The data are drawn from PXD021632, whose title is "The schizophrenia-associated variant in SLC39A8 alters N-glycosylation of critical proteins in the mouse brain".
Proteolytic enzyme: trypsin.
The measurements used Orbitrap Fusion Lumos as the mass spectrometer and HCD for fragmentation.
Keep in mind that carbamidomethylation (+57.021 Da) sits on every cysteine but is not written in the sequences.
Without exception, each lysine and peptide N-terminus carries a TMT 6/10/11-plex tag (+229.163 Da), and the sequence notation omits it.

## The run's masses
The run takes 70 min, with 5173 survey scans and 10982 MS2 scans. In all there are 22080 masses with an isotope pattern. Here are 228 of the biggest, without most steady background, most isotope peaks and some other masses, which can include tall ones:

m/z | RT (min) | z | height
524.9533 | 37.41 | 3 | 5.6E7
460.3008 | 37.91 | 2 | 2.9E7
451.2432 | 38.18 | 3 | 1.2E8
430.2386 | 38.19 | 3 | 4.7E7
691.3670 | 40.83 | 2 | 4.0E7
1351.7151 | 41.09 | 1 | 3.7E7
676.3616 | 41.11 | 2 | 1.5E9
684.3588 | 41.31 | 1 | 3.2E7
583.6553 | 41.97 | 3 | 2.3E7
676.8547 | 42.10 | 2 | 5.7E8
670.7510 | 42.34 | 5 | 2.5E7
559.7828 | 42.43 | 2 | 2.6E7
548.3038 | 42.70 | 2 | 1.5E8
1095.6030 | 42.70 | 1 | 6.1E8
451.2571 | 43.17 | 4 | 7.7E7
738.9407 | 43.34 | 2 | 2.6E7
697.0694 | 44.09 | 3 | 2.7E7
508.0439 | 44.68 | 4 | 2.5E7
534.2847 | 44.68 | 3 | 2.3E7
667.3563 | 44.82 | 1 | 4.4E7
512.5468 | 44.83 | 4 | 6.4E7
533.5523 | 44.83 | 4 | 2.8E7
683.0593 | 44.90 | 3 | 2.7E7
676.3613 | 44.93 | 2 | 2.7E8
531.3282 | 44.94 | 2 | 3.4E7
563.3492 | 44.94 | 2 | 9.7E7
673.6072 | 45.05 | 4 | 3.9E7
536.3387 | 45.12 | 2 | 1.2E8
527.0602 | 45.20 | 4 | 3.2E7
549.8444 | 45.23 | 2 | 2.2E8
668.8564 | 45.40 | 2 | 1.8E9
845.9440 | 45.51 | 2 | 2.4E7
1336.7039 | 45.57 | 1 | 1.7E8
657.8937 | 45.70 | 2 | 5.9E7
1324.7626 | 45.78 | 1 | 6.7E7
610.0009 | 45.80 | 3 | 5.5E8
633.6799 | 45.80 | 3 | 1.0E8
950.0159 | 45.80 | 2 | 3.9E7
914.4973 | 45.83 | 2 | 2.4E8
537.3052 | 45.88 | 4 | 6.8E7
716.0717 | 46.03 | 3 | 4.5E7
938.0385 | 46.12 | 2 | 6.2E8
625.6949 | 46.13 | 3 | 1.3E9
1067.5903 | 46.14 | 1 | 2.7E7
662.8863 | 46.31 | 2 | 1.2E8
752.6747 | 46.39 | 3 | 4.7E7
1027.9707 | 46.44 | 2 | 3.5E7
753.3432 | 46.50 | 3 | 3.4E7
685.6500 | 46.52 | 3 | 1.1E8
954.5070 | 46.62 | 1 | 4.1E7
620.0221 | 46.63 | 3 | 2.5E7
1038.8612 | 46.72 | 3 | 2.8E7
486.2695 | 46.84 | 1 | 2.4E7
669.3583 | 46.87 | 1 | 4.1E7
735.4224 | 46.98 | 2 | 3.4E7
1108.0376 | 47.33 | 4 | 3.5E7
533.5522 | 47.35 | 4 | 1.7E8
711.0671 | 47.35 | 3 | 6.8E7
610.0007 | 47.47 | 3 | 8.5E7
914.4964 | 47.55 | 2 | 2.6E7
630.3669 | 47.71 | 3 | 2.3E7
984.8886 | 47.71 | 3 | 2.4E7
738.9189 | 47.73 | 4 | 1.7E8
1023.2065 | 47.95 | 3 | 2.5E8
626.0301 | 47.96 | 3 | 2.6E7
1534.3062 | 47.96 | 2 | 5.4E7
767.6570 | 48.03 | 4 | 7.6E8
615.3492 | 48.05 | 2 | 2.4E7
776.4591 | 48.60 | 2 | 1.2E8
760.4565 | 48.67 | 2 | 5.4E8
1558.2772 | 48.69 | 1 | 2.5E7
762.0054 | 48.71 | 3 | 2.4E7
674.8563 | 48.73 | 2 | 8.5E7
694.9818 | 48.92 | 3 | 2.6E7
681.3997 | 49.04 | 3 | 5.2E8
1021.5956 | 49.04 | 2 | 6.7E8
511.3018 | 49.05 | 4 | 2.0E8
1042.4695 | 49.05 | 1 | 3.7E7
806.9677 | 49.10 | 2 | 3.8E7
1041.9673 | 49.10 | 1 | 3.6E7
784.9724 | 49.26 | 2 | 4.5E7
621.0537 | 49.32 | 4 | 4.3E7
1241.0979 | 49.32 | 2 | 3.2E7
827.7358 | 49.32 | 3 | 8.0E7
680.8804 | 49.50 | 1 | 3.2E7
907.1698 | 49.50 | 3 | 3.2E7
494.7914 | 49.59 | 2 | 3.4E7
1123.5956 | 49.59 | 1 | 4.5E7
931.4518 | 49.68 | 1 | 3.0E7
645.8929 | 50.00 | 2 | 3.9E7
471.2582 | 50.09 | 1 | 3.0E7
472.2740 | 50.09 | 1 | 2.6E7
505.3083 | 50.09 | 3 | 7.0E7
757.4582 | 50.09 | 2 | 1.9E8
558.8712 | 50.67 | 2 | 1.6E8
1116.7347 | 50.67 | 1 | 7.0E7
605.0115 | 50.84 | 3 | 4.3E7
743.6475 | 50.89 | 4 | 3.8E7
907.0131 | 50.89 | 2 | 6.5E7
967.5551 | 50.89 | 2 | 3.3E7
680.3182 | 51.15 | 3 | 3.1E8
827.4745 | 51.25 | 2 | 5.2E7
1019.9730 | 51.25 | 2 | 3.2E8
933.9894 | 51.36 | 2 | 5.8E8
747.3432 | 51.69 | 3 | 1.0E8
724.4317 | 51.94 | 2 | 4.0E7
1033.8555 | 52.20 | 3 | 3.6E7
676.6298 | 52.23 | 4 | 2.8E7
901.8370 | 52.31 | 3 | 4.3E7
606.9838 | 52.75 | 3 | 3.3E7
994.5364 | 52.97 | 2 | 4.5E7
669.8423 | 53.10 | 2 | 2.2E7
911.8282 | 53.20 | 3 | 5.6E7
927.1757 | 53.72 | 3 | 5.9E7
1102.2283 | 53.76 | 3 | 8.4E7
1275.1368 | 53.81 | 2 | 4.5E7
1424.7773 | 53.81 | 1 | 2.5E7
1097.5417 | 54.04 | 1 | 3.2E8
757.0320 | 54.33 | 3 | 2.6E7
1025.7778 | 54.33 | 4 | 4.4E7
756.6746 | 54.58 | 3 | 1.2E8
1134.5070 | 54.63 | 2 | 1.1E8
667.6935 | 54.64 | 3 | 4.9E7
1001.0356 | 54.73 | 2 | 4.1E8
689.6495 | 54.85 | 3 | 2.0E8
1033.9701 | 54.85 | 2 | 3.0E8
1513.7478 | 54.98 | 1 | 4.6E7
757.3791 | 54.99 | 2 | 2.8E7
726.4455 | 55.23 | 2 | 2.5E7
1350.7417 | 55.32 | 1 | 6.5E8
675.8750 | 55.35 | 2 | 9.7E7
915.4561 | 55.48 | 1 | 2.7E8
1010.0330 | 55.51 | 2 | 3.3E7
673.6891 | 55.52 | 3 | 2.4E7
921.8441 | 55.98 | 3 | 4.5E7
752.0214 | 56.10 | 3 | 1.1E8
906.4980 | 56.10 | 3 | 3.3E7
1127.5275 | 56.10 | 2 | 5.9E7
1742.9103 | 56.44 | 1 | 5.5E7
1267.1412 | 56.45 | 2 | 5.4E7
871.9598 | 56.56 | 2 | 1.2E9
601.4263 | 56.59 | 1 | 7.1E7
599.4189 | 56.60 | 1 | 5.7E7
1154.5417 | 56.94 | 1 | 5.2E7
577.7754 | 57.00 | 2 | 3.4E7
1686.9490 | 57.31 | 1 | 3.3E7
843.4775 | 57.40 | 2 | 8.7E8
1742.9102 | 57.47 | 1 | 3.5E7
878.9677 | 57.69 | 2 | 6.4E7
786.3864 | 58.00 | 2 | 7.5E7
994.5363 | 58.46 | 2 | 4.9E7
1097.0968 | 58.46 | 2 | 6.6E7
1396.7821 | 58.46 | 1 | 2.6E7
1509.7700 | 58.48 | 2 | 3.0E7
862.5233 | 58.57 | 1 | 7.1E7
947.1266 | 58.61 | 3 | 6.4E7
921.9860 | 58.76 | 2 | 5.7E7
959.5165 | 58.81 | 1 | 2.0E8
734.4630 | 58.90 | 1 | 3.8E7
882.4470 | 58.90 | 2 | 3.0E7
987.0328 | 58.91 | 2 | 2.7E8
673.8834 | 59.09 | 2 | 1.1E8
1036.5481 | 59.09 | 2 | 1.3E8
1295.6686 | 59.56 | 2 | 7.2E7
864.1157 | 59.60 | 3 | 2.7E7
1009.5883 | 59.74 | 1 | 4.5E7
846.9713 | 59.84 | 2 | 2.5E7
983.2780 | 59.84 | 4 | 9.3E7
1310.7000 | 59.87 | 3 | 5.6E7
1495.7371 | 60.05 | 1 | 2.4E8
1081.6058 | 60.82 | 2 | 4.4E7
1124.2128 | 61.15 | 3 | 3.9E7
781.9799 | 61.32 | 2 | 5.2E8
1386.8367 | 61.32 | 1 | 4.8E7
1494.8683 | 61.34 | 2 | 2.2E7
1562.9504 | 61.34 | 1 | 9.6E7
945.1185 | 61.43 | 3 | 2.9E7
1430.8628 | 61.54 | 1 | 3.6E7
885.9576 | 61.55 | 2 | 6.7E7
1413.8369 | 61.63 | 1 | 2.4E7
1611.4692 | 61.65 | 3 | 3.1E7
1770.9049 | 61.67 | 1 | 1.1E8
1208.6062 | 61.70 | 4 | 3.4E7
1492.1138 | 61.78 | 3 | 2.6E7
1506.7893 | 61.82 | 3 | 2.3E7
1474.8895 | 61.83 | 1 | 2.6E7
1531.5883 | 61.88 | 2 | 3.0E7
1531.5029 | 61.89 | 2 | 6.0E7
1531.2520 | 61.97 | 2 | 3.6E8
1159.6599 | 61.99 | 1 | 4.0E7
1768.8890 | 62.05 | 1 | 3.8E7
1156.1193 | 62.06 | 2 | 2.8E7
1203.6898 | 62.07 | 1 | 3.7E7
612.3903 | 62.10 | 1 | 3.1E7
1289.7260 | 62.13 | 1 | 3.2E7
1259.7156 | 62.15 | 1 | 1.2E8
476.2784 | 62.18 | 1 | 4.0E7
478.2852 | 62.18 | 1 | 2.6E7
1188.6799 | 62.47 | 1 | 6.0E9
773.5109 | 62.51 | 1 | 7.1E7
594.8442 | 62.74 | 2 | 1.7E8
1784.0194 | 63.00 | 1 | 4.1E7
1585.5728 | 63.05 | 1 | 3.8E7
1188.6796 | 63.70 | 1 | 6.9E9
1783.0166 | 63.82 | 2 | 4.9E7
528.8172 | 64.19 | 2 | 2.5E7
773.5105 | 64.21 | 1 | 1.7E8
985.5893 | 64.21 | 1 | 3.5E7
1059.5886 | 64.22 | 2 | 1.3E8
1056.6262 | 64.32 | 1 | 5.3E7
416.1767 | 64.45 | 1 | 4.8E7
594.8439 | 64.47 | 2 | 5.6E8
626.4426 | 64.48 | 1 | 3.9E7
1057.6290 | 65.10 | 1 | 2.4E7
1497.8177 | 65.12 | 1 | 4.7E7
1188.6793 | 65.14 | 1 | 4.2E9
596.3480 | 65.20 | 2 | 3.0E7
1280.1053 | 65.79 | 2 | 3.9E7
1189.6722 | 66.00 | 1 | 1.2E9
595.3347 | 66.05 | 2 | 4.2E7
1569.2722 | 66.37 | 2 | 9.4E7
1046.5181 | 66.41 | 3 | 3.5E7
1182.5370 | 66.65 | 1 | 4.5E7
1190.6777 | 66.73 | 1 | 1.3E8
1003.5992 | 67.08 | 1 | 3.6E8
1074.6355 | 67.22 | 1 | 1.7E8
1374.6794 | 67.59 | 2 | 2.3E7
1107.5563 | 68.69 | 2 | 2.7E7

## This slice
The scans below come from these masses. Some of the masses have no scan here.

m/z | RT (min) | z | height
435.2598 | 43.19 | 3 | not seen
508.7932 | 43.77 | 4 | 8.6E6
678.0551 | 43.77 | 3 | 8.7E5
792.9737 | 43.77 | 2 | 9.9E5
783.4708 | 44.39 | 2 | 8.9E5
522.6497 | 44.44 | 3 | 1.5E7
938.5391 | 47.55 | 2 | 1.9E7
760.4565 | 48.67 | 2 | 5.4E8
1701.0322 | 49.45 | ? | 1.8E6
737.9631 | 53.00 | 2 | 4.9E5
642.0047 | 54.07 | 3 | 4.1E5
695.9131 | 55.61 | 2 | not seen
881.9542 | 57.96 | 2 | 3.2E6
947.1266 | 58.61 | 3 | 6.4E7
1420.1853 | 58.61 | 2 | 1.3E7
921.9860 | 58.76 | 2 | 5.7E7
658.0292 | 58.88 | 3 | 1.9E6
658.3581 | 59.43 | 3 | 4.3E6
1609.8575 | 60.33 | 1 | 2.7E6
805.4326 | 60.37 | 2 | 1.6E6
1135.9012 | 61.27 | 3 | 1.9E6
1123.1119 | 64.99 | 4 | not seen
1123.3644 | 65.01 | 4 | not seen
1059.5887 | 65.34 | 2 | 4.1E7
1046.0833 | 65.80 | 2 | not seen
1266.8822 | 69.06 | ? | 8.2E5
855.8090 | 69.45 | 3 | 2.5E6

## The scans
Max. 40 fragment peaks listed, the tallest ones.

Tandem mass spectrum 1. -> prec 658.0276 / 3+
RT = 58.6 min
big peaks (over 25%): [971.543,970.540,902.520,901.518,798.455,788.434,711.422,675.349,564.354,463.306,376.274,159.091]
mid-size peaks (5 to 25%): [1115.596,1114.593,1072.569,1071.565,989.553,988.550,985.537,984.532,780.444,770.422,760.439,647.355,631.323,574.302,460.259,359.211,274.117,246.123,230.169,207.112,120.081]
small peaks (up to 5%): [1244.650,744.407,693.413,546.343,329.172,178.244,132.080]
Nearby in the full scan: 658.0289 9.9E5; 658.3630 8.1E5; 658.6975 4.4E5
Peptide call: ETNTILSWSFTSK (0.99)
Labelled peaks: 120.081 immonium F, 159.091 immonium W, 230.169 intact tag, 246.123 int. SW-28, 274.117 int. SW, 359.211 b1, 376.274 y1, 460.259 b2, 463.306 y2, 546.343 y3-18, 564.354 y3, 574.302 b3, 647.355 a4, 675.349 b4, 693.413 y4-18, 711.422 y4, 760.439 a5, 770.422 b5-18, 780.444 y5-18, 788.434 b5, 798.455 y5, 901.518 b6, 902.520 b6 isotope, 970.540 b7-18, 971.543 b7-18 isotope, 984.532 y6, 988.550 b7, 989.553 b7 isotope, 1071.565 y7

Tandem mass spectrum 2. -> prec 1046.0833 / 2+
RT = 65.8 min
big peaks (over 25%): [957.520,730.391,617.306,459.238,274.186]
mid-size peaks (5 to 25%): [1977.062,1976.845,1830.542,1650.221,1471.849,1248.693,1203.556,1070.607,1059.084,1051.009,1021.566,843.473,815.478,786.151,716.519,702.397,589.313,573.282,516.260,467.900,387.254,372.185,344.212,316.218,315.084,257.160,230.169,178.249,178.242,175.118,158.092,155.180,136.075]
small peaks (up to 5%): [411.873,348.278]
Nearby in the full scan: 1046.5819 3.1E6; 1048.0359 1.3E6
Peptide call: NDGTILNLYSGLVLDVR (0.99)
Labelled peaks: 136.075 immonium Y, 158.092 y1-17, 175.118 y1, 230.169 intact tag, 257.160 y2-17, 274.186 y2, 316.218 a1, 344.212 b1, 372.185 y3-17, 459.238 b2, 516.260 b3, 589.313 a4, 617.306 b4, 702.397 a5, 730.391 b5, 815.478 a6, 843.473 b6, 957.520 b7, 1021.566 y9, 1070.607 b8, 1248.693 y11

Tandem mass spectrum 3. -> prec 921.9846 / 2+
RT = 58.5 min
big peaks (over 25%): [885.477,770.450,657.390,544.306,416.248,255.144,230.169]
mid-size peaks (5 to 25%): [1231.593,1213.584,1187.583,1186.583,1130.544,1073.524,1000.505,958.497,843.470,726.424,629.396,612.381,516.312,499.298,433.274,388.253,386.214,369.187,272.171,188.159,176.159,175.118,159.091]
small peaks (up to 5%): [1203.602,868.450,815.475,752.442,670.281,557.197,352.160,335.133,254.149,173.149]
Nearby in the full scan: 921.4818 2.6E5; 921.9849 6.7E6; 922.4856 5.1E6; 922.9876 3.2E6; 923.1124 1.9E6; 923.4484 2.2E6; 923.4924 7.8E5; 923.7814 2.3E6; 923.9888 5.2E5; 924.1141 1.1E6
Peptide call: WQIWDN[Deamidated]GTIINPR (0.99)
Labelled peaks: 159.091 immonium W, 175.118 y1, 230.169 intact tag, 255.144 y2-17, 272.171 y2, 369.187 y3-17, 386.214 y3, 388.253 a1, 416.248 b1, 499.298 y4, 516.312 a2, 544.306 b2, 612.381 y5, 629.396 a3, 657.390 b3, 752.442 y7-18, 770.450 y7, 815.475 a4, 843.470 b4, 868.450 y8-17, 885.477 y8, 958.497 b5, 1000.505 y9, 1073.524 b6, 1130.544 b7, 1186.583 y10, 1187.583 y10 isotope, 1203.602 a8, 1213.584 b8-18, 1231.593 b8

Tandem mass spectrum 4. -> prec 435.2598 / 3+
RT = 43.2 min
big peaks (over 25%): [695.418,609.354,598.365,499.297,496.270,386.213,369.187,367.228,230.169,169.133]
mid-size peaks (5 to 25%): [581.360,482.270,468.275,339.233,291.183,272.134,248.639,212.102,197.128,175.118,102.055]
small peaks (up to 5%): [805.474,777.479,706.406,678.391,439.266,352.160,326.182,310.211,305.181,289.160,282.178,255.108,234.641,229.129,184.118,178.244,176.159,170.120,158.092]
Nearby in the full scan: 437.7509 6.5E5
Peptide call: HEIPVLPNR (0.99)
Labelled peaks: 102.055 immonium E, 158.092 y1-17, 169.133 int. PV-28, 175.118 y1, 184.118 b1(2+), 197.128 int. PV, 212.102 int. PN, 230.169 intact tag, 248.639 b2(2+), 272.134 y2-17, 289.160 y2, 305.181 b3(2+), 310.211 int. IPV, 339.233 a1, 367.228 b1, 369.187 y3-17, 386.213 y3, 468.275 a2, 482.270 y4-17, 496.270 b2, 499.297 y4, 581.360 a3, 598.365 y5, 609.354 b3, 678.391 y6-17, 695.418 y6, 706.406 b4, 777.479 a5, 805.474 b5

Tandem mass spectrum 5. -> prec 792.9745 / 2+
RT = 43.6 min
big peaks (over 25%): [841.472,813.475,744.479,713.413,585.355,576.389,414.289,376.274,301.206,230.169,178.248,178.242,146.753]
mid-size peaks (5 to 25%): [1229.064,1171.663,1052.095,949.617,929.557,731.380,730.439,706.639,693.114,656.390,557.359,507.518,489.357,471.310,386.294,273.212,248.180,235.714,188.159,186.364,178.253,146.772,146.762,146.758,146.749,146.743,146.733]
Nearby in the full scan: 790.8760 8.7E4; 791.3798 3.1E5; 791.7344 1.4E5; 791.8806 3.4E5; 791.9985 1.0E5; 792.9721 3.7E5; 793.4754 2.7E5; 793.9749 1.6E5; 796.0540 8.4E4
Peptide call: AIGNAGQPASIK (0.99)
Labelled peaks: 230.169 intact tag, 273.212 a1, 301.206 b1, 376.274 y1, 386.294 a2, 414.289 b2, 471.310 b3, 489.357 y2, 557.359 a4, 576.389 y3, 585.355 b4, 656.390 b5, 713.413 b6, 744.479 y5, 813.475 a7, 841.472 b7, 929.557 y7, 1171.663 y10

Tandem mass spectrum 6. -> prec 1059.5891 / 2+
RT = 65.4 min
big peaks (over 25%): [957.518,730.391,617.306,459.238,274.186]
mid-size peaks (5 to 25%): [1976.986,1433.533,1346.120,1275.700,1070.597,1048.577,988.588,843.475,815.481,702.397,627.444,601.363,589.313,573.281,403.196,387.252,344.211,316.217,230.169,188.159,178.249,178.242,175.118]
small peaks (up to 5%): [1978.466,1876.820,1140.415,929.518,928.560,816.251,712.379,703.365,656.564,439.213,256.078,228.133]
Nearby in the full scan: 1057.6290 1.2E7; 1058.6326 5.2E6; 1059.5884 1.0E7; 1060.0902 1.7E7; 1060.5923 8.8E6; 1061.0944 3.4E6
Peptide call: NDGTILNLYNGLVLDVR (0.99)
Labelled peaks: 175.118 y1, 228.133 int. LN, 230.169 intact tag, 274.186 y2, 316.217 a1, 344.211 b1, 459.238 b2, 589.313 a4, 601.363 y5, 617.306 b4, 702.397 a5, 712.379 b5-18, 730.391 b5, 815.481 a6, 843.475 b6, 929.518 a7, 957.518 b7, 1048.577 y9, 1070.597 b8, 1275.700 y11

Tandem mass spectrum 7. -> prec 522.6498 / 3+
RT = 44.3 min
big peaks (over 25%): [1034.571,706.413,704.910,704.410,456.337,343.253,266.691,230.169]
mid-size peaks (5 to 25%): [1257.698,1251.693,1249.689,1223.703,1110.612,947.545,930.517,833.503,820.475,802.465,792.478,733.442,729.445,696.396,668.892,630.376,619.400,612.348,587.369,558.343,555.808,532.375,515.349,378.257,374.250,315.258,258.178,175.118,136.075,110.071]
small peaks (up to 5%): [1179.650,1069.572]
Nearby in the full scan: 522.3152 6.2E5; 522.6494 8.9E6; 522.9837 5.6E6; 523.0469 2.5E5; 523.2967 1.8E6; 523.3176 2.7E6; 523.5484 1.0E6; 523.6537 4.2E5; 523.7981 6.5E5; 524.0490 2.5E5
Peptide call: IIYNSVDKR (0.99)
Labelled peaks: 136.075 immonium Y, 175.118 y1, 230.169 intact tag, 258.178 y2-17(2+), 266.691 y2(2+), 315.258 a1, 343.253 b1, 456.337 b2, 515.349 y2-17, 532.375 y2, 555.808 y7(2+), 612.348 y8(2+), 619.400 b3, 630.376 y3-17, 729.445 y4-17, 733.442 b4, 792.478 a5, 802.465 b5-18, 820.475 b5, 833.503 y5, 930.517 y6-17, 947.545 y6, 1034.571 b7, 1110.612 y7

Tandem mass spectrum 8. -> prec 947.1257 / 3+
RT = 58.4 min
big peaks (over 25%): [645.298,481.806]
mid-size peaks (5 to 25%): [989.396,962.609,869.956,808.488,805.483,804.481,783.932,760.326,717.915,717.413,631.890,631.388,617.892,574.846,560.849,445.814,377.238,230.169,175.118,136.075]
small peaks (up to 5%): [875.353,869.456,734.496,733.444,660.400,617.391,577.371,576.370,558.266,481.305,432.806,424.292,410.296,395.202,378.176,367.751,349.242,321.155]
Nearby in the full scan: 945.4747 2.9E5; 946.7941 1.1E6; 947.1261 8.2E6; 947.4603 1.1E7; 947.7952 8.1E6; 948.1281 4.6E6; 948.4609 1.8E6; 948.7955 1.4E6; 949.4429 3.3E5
Peptide call: FKLDWLGN[Deamidated]CSGLNDDSYGYR (0.90)
Labelled peaks: 136.075 immonium Y, 175.118 y1, 230.169 intact tag, 321.155 y2-17, 349.242 a1, 367.751 b2(2+), 377.238 b1, 378.176 y3-17, 395.202 y3, 424.292 b3(2+), 481.806 b4(2+), 558.266 y4, 574.846 b5(2+), 631.388 b6(2+), 631.890 b6(2+) isotope, 645.298 y5, 717.413 b8(2+), 717.915 b8(2+) isotope, 734.496 b2, 760.326 y6, 869.456 b11(2+), 869.956 b11(2+) isotope, 875.353 y7, 962.609 b4, 989.396 y8

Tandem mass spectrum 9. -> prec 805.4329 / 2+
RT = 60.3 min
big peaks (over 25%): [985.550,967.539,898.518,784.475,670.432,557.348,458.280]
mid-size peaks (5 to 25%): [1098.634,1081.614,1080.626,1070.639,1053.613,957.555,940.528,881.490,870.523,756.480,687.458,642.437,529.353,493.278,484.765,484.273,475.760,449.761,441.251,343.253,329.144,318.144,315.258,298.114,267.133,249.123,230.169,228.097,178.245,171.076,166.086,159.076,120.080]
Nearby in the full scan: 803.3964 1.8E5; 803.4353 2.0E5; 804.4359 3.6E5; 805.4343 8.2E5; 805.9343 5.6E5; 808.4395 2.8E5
Peptide call: IDVLNNSLTGSTF (0.99)
Labelled peaks: 120.080 immonium F, 159.076 int. TG, 166.086 y1, 230.169 intact tag, 249.123 y2-18, 267.133 y2, 315.258 a1, 343.253 b1, 441.251 int. VLNN, 458.280 b2, 529.353 a3, 557.348 b3, 642.437 a4, 670.432 b4, 756.480 a5, 784.475 b5, 870.523 a6, 881.490 b6-17, 898.518 b6, 957.555 a7, 967.539 b7-18, 985.550 b7, 1070.639 a8, 1080.626 b8-18, 1081.614 b8-17, 1098.634 b8

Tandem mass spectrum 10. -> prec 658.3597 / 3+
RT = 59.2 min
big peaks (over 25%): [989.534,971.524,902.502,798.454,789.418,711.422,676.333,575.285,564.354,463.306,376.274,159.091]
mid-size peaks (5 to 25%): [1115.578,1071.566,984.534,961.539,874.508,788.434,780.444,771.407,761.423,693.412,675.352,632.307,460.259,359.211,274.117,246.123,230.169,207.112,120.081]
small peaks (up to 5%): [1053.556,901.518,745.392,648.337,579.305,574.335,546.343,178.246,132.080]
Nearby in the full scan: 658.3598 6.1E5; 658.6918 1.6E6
Against scan 1, the neutral mass is about 1.00 Da heavier. Recurring here: that scan's b2, y1, y2, y3, y4, y5, y6 and y7. Shifted by that mass: scan 1's b3 to 575.285, b4 to 676.333, b5 to 789.418, b6 to 902.502, b7 to 989.534.
Peptide call: ETN[Deamidated]TILSWSFTSK (0.99)
Labelled peaks: 120.081 immonium F, 159.091 immonium W, 230.169 intact tag, 246.123 int. SW-28, 274.117 int. SW, 359.211 b1, 376.274 y1, 460.259 b2, 463.306 y2, 546.343 y3-18, 564.354 y3, 575.285 b3, 648.337 a4, 676.333 b4, 693.412 y4-18, 711.422 y4, 761.423 a5, 771.407 b5-18, 780.444 y5-18, 789.418 b5, 798.454 y5, 874.508 a6, 902.502 b6, 961.539 a7, 971.524 b7-18, 984.534 y6, 989.534 b7, 1053.556 y7-18, 1071.566 y7

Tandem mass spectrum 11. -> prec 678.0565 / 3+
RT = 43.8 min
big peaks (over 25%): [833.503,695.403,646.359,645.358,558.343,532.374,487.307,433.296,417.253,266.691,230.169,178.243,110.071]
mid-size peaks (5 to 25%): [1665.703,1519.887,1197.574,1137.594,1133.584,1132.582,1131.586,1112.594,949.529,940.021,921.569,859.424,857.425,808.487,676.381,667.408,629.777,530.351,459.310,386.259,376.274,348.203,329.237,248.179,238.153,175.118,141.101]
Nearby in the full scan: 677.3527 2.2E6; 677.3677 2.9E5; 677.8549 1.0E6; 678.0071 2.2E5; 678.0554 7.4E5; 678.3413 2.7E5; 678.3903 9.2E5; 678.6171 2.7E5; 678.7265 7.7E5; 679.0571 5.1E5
Against scan 7, the neutral mass is about 466.22 Da heavier. The peaks in common include that scan's y1, y2, y2(2+) and y5.
Peptide call: VGTAHIIYN[Deamidated]SVDKR (0.90)
Labelled peaks: 110.071 immonium H, 175.118 y1, 230.169 intact tag, 266.691 y2(2+), 329.237 b1, 348.203 b5(2+), 386.259 b2, 417.253 y5(2+), 459.310 a3, 487.307 b3, 530.351 a4, 532.374 y2, 558.343 b4, 667.408 a5, 695.403 b5, 808.487 b6, 833.503 y5, 921.569 b7

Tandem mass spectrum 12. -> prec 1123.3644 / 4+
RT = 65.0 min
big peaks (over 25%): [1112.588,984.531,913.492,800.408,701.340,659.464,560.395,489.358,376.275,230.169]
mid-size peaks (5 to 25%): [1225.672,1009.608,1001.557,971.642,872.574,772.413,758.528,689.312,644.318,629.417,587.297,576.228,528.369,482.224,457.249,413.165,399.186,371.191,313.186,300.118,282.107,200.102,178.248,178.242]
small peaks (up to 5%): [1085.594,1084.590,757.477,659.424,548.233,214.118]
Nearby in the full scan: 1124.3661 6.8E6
Peptide call: NNEGGVIAQLPSDVTSFNQTGLKPGEEYIVNVVALK with an M+2 precursor (0.40) / NNEGGVIAQLPSDVTSFN[Deamidated]QTGLKPGEEYIVNVVALK with an M+1 precursor (0.40) / NNEGGVIAQLPSDVTSFNQ[Deamidated]TGLKPGEEYIVNVVALK with an M+1 precursor (0.10)
A deamidated peptide is hard to tell from a heavier isotope of the unmodified one.
Labelled peaks under the best match: 200.102 int. AQ, 214.118 int. VN, 230.169 intact tag, 282.107 int. PSD-18, 300.118 int. PSD, 313.186 int. IAQ, 376.275 y1, 399.186 int. PSDV, 413.165 int. PGEE, 489.358 y2, 528.369 int. GLK, 560.395 y3, 576.228 int. PGEEY, 587.297 b3, 629.417 int. TGLK, 644.318 b4, 659.464 y4, 689.312 int. PGEEYI, 701.340 b5, 758.528 y5, 772.413 a6, 800.408 b6, 872.574 y6, 913.492 b7, 971.642 y7, 984.531 b8, 1084.590 a9, 1085.594 a9 isotope, 1112.588 b9, 1225.672 b10

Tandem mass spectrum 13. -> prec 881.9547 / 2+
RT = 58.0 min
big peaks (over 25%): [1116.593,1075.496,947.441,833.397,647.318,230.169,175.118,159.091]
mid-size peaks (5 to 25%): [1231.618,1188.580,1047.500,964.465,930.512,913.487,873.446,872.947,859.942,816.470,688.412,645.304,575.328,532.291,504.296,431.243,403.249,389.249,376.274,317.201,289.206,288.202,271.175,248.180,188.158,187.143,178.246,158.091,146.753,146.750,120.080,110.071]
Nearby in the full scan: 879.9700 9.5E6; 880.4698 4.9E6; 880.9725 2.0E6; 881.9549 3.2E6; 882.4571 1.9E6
Peptide call: SNTDWNQLWTLR (0.99)
Labelled peaks: 158.091 y1-17, 159.091 immonium W, 175.118 y1, 230.169 intact tag, 271.175 y2-17, 288.202 y2, 289.206 a1, 317.201 b1, 389.249 y3, 403.249 a2, 431.243 b2, 504.296 a3, 532.291 b3, 575.328 y4, 647.318 b4, 688.412 y5, 816.470 y6, 833.397 b5, 872.947 prec-18(2+), 873.446 prec-17(2+), 913.487 y7-17, 930.512 y7, 947.441 b6, 1047.500 a7, 1075.496 b7, 1116.593 y8, 1188.580 b8, 1231.618 y9

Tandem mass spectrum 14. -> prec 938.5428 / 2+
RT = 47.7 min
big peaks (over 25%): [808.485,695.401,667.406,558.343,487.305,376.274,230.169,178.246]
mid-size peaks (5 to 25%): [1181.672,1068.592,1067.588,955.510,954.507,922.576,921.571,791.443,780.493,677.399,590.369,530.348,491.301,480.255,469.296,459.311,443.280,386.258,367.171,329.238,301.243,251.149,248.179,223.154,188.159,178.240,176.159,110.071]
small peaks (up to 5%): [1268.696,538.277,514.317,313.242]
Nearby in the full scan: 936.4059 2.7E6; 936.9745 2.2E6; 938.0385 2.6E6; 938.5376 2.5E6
Peptide call: VGTAHIIYNSVDK with an M+1 precursor (0.99)
Labelled peaks: 110.071 immonium H, 223.154 int. HI-28, 230.169 intact tag, 251.149 int. HI, 301.243 a1, 329.238 b1, 367.171 int. GTAH, 376.274 y1, 386.258 b2, 459.311 a3, 469.296 b3-18, 487.305 b3, 491.301 y2, 530.348 a4, 558.343 b4, 590.369 y3, 667.406 a5, 677.399 y4, 695.401 b5, 780.493 a6, 791.443 y5, 808.485 b6, 921.571 b7, 922.576 b7 isotope, 954.507 y6, 955.510 y6 isotope, 1067.588 y7, 1068.592 y7 isotope

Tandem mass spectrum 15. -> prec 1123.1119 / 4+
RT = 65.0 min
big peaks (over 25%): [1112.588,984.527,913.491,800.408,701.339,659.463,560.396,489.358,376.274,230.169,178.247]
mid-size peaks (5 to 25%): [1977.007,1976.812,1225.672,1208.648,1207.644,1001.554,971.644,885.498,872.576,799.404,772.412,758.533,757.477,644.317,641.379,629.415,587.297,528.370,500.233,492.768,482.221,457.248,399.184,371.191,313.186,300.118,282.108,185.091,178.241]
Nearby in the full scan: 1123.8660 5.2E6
Peptide call: NNEGGVIAQLPSDVTSFN[Deamidated]QTGLKPGEEYIVNVVALK (0.55) / NNEGGVIAQLPSDVTSFNQTGLKPGEEYIVNVVALK with an M+1 precursor (0.20) / NNEGGVIAQLPSDVTSFNQ[Deamidated]TGLKPGEEYIVNVVALK (0.15)
A deamidated peptide is hard to tell from a heavier isotope of the unmodified one.
Labelled peaks under the best match: 185.091 int. PS, 230.169 intact tag, 282.108 int. PSD-18, 300.118 int. PSD, 313.186 int. IAQ, 376.274 y1, 399.184 int. PSDV, 489.358 y2, 500.233 int. PSDVT, 528.370 int. GLK, 560.396 y3, 587.297 b3, 629.415 int. TGLK, 641.379 int. KPGE, 644.317 b4, 659.463 y4, 701.339 b5, 758.533 y5, 772.412 a6, 800.408 b6, 872.576 y6, 885.498 a7, 913.491 b7, 971.644 y7, 984.527 b8, 1112.588 b9, 1208.648 b10-17, 1225.672 b10

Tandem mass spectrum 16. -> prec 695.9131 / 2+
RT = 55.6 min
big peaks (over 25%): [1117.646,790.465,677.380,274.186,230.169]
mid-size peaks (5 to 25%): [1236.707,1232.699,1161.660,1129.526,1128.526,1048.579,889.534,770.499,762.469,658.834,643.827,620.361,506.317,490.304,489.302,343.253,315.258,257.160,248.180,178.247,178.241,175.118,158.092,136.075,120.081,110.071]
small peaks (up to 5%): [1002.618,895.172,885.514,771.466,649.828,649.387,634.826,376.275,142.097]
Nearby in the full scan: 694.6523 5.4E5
Relative to scan 6, the neutral mass is about 727.35 Da lighter. Shared peaks include scan 6's y1, y2 and y9. Moved by the same mass: that scan's b8 to 343.253 (b1 here).
Peptide call: LYNGLVLDVR (0.99)
Labelled peaks: 136.075 immonium Y, 158.092 y1-17, 175.118 y1, 230.169 intact tag, 257.160 y2-17, 274.186 y2, 315.258 a1, 343.253 b1, 506.317 b2, 620.361 b3, 649.387 a4, 677.380 b4, 762.469 a5, 771.466 y7, 790.465 b5, 885.514 y8, 889.534 b6, 1002.618 b7, 1048.579 y9, 1117.646 b8

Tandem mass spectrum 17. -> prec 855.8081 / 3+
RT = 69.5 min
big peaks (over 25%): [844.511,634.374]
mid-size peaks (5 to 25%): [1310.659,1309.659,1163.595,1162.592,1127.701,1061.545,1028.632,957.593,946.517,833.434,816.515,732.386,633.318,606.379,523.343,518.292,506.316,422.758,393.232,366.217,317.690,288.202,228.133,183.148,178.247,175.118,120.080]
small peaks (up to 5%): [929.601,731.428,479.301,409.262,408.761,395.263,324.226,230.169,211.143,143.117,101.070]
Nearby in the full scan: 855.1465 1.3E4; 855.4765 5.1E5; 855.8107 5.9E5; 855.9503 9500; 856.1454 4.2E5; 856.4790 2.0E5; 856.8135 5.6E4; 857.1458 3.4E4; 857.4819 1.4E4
Peptide call: YLQPLLAVQFTN[Deamidated]LTVDTEIR with an M+1 precursor (0.90)
Labelled peaks: 101.070 immonium Q, 120.080 immonium F, 175.118 y1, 183.148 int. PL-28, 211.143 int. PL, 228.133 int. VQ, 230.169 intact tag, 288.202 y2, 324.226 int. PLL, 393.232 b1, 395.263 int. PLLA, 506.316 b2, 518.292 y4, 606.379 a3, 633.318 y5, 634.374 b3, 731.428 b4, 732.386 y6, 816.515 a5, 833.434 y7, 844.511 b5, 929.601 a6, 946.517 y8, 957.593 b6, 1028.632 b7, 1061.545 y9, 1127.701 b8, 1162.592 y10, 1163.595 y10 isotope, 1309.659 y11, 1310.659 y11 isotope

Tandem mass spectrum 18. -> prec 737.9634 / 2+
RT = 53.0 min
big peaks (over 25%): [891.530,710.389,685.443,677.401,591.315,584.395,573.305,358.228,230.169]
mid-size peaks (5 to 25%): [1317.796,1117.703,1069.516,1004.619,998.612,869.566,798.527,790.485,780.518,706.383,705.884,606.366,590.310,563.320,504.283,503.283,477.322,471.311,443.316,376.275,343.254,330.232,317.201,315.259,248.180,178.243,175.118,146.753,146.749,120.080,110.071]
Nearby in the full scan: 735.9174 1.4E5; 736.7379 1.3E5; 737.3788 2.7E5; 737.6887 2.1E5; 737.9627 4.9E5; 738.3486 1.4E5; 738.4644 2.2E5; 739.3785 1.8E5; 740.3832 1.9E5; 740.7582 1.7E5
Peptide call: QILTLAETK (0.99)
Labelled peaks: 230.169 intact tag, 330.232 a1, 358.228 b1, 376.275 y1, 443.316 a2, 471.311 b2, 477.322 y2, 584.395 b3, 606.366 y3, 677.401 y4, 685.443 b4, 780.518 b5-18, 790.485 y5, 798.527 b5, 869.566 b6, 891.530 y6, 998.612 b7, 1004.619 y7, 1117.703 y8

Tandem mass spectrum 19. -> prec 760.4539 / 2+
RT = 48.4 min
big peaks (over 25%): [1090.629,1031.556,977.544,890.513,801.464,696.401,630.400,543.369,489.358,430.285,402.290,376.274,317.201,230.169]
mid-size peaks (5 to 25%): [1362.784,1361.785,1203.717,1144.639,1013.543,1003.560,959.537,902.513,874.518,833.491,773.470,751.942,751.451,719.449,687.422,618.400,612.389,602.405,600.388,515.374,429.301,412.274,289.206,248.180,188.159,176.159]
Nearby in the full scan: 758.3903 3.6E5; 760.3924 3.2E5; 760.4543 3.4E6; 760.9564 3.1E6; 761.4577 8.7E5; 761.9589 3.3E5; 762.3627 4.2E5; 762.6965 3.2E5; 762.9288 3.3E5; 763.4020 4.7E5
Peptide call: SLLSGNTELK (0.99)
Labelled peaks: 230.169 intact tag, 289.206 a1, 317.201 b1, 376.274 y1, 402.290 a2, 412.274 b2-18, 430.285 b2, 489.358 y2, 515.374 a3, 543.369 b3, 600.388 y3-18, 602.405 a4, 612.389 b4-18, 618.400 y3, 630.400 b4, 687.422 b5, 719.449 y4, 751.451 prec-18(2+), 751.942 prec-17(2+), 773.470 a6, 801.464 b6, 833.491 y5, 874.518 a7, 890.513 y6, 902.513 b7, 959.537 y7-18, 977.544 y7, 1003.560 a8, 1013.543 b8-18, 1031.556 b8, 1090.629 y8, 1144.639 b9, 1203.717 y9

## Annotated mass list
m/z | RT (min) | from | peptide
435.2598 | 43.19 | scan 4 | HEIPVLPNR
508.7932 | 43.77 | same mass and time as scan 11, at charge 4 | VGTAHIIYN[Deamidated]SVDKR
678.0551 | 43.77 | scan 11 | VGTAHIIYN[Deamidated]SVDKR
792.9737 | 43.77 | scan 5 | AIGNAGQPASIK
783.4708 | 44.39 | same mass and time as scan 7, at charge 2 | IIYNSVDKR
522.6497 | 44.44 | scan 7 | IIYNSVDKR
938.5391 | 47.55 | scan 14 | VGTAHIIYNSVDK with an M+1 precursor
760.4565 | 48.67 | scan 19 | SLLSGNTELK
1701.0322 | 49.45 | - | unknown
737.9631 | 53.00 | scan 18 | QILTLAETK
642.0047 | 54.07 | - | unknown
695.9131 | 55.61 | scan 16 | LYNGLVLDVR
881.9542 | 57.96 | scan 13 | SNTDWNQLWTLR
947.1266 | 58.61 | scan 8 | FKLDWLGN[Deamidated]CSGLNDDSYGYR
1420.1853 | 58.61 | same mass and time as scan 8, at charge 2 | FKLDWLGN[Deamidated]CSGLNDDSYGYR
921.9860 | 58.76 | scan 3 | WQIWDN[Deamidated]GTIINPR
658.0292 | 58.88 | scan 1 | ETNTILSWSFTSK
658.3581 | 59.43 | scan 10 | ETN[Deamidated]TILSWSFTSK
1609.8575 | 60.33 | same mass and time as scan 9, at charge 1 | IDVLNNSLTGSTF
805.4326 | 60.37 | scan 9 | IDVLNNSLTGSTF
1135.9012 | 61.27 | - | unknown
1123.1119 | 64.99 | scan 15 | NNEGGVIAQLPSDVTSFN[Deamidated]QTGLKPGEEYIVNVVALK (uncertain)
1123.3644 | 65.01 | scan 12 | NNEGGVIAQLPSDVTSFNQTGLKPGEEYIVNVVALK with an M+2 precursor (uncertain)
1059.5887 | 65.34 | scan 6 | NDGTILNLYNGLVLDVR
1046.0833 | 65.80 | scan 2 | NDGTILNLYSGLVLDVR
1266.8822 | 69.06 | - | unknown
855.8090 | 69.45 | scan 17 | YLQPLLAVQFTN[Deamidated]LTVDTEIR with an M+1 precursor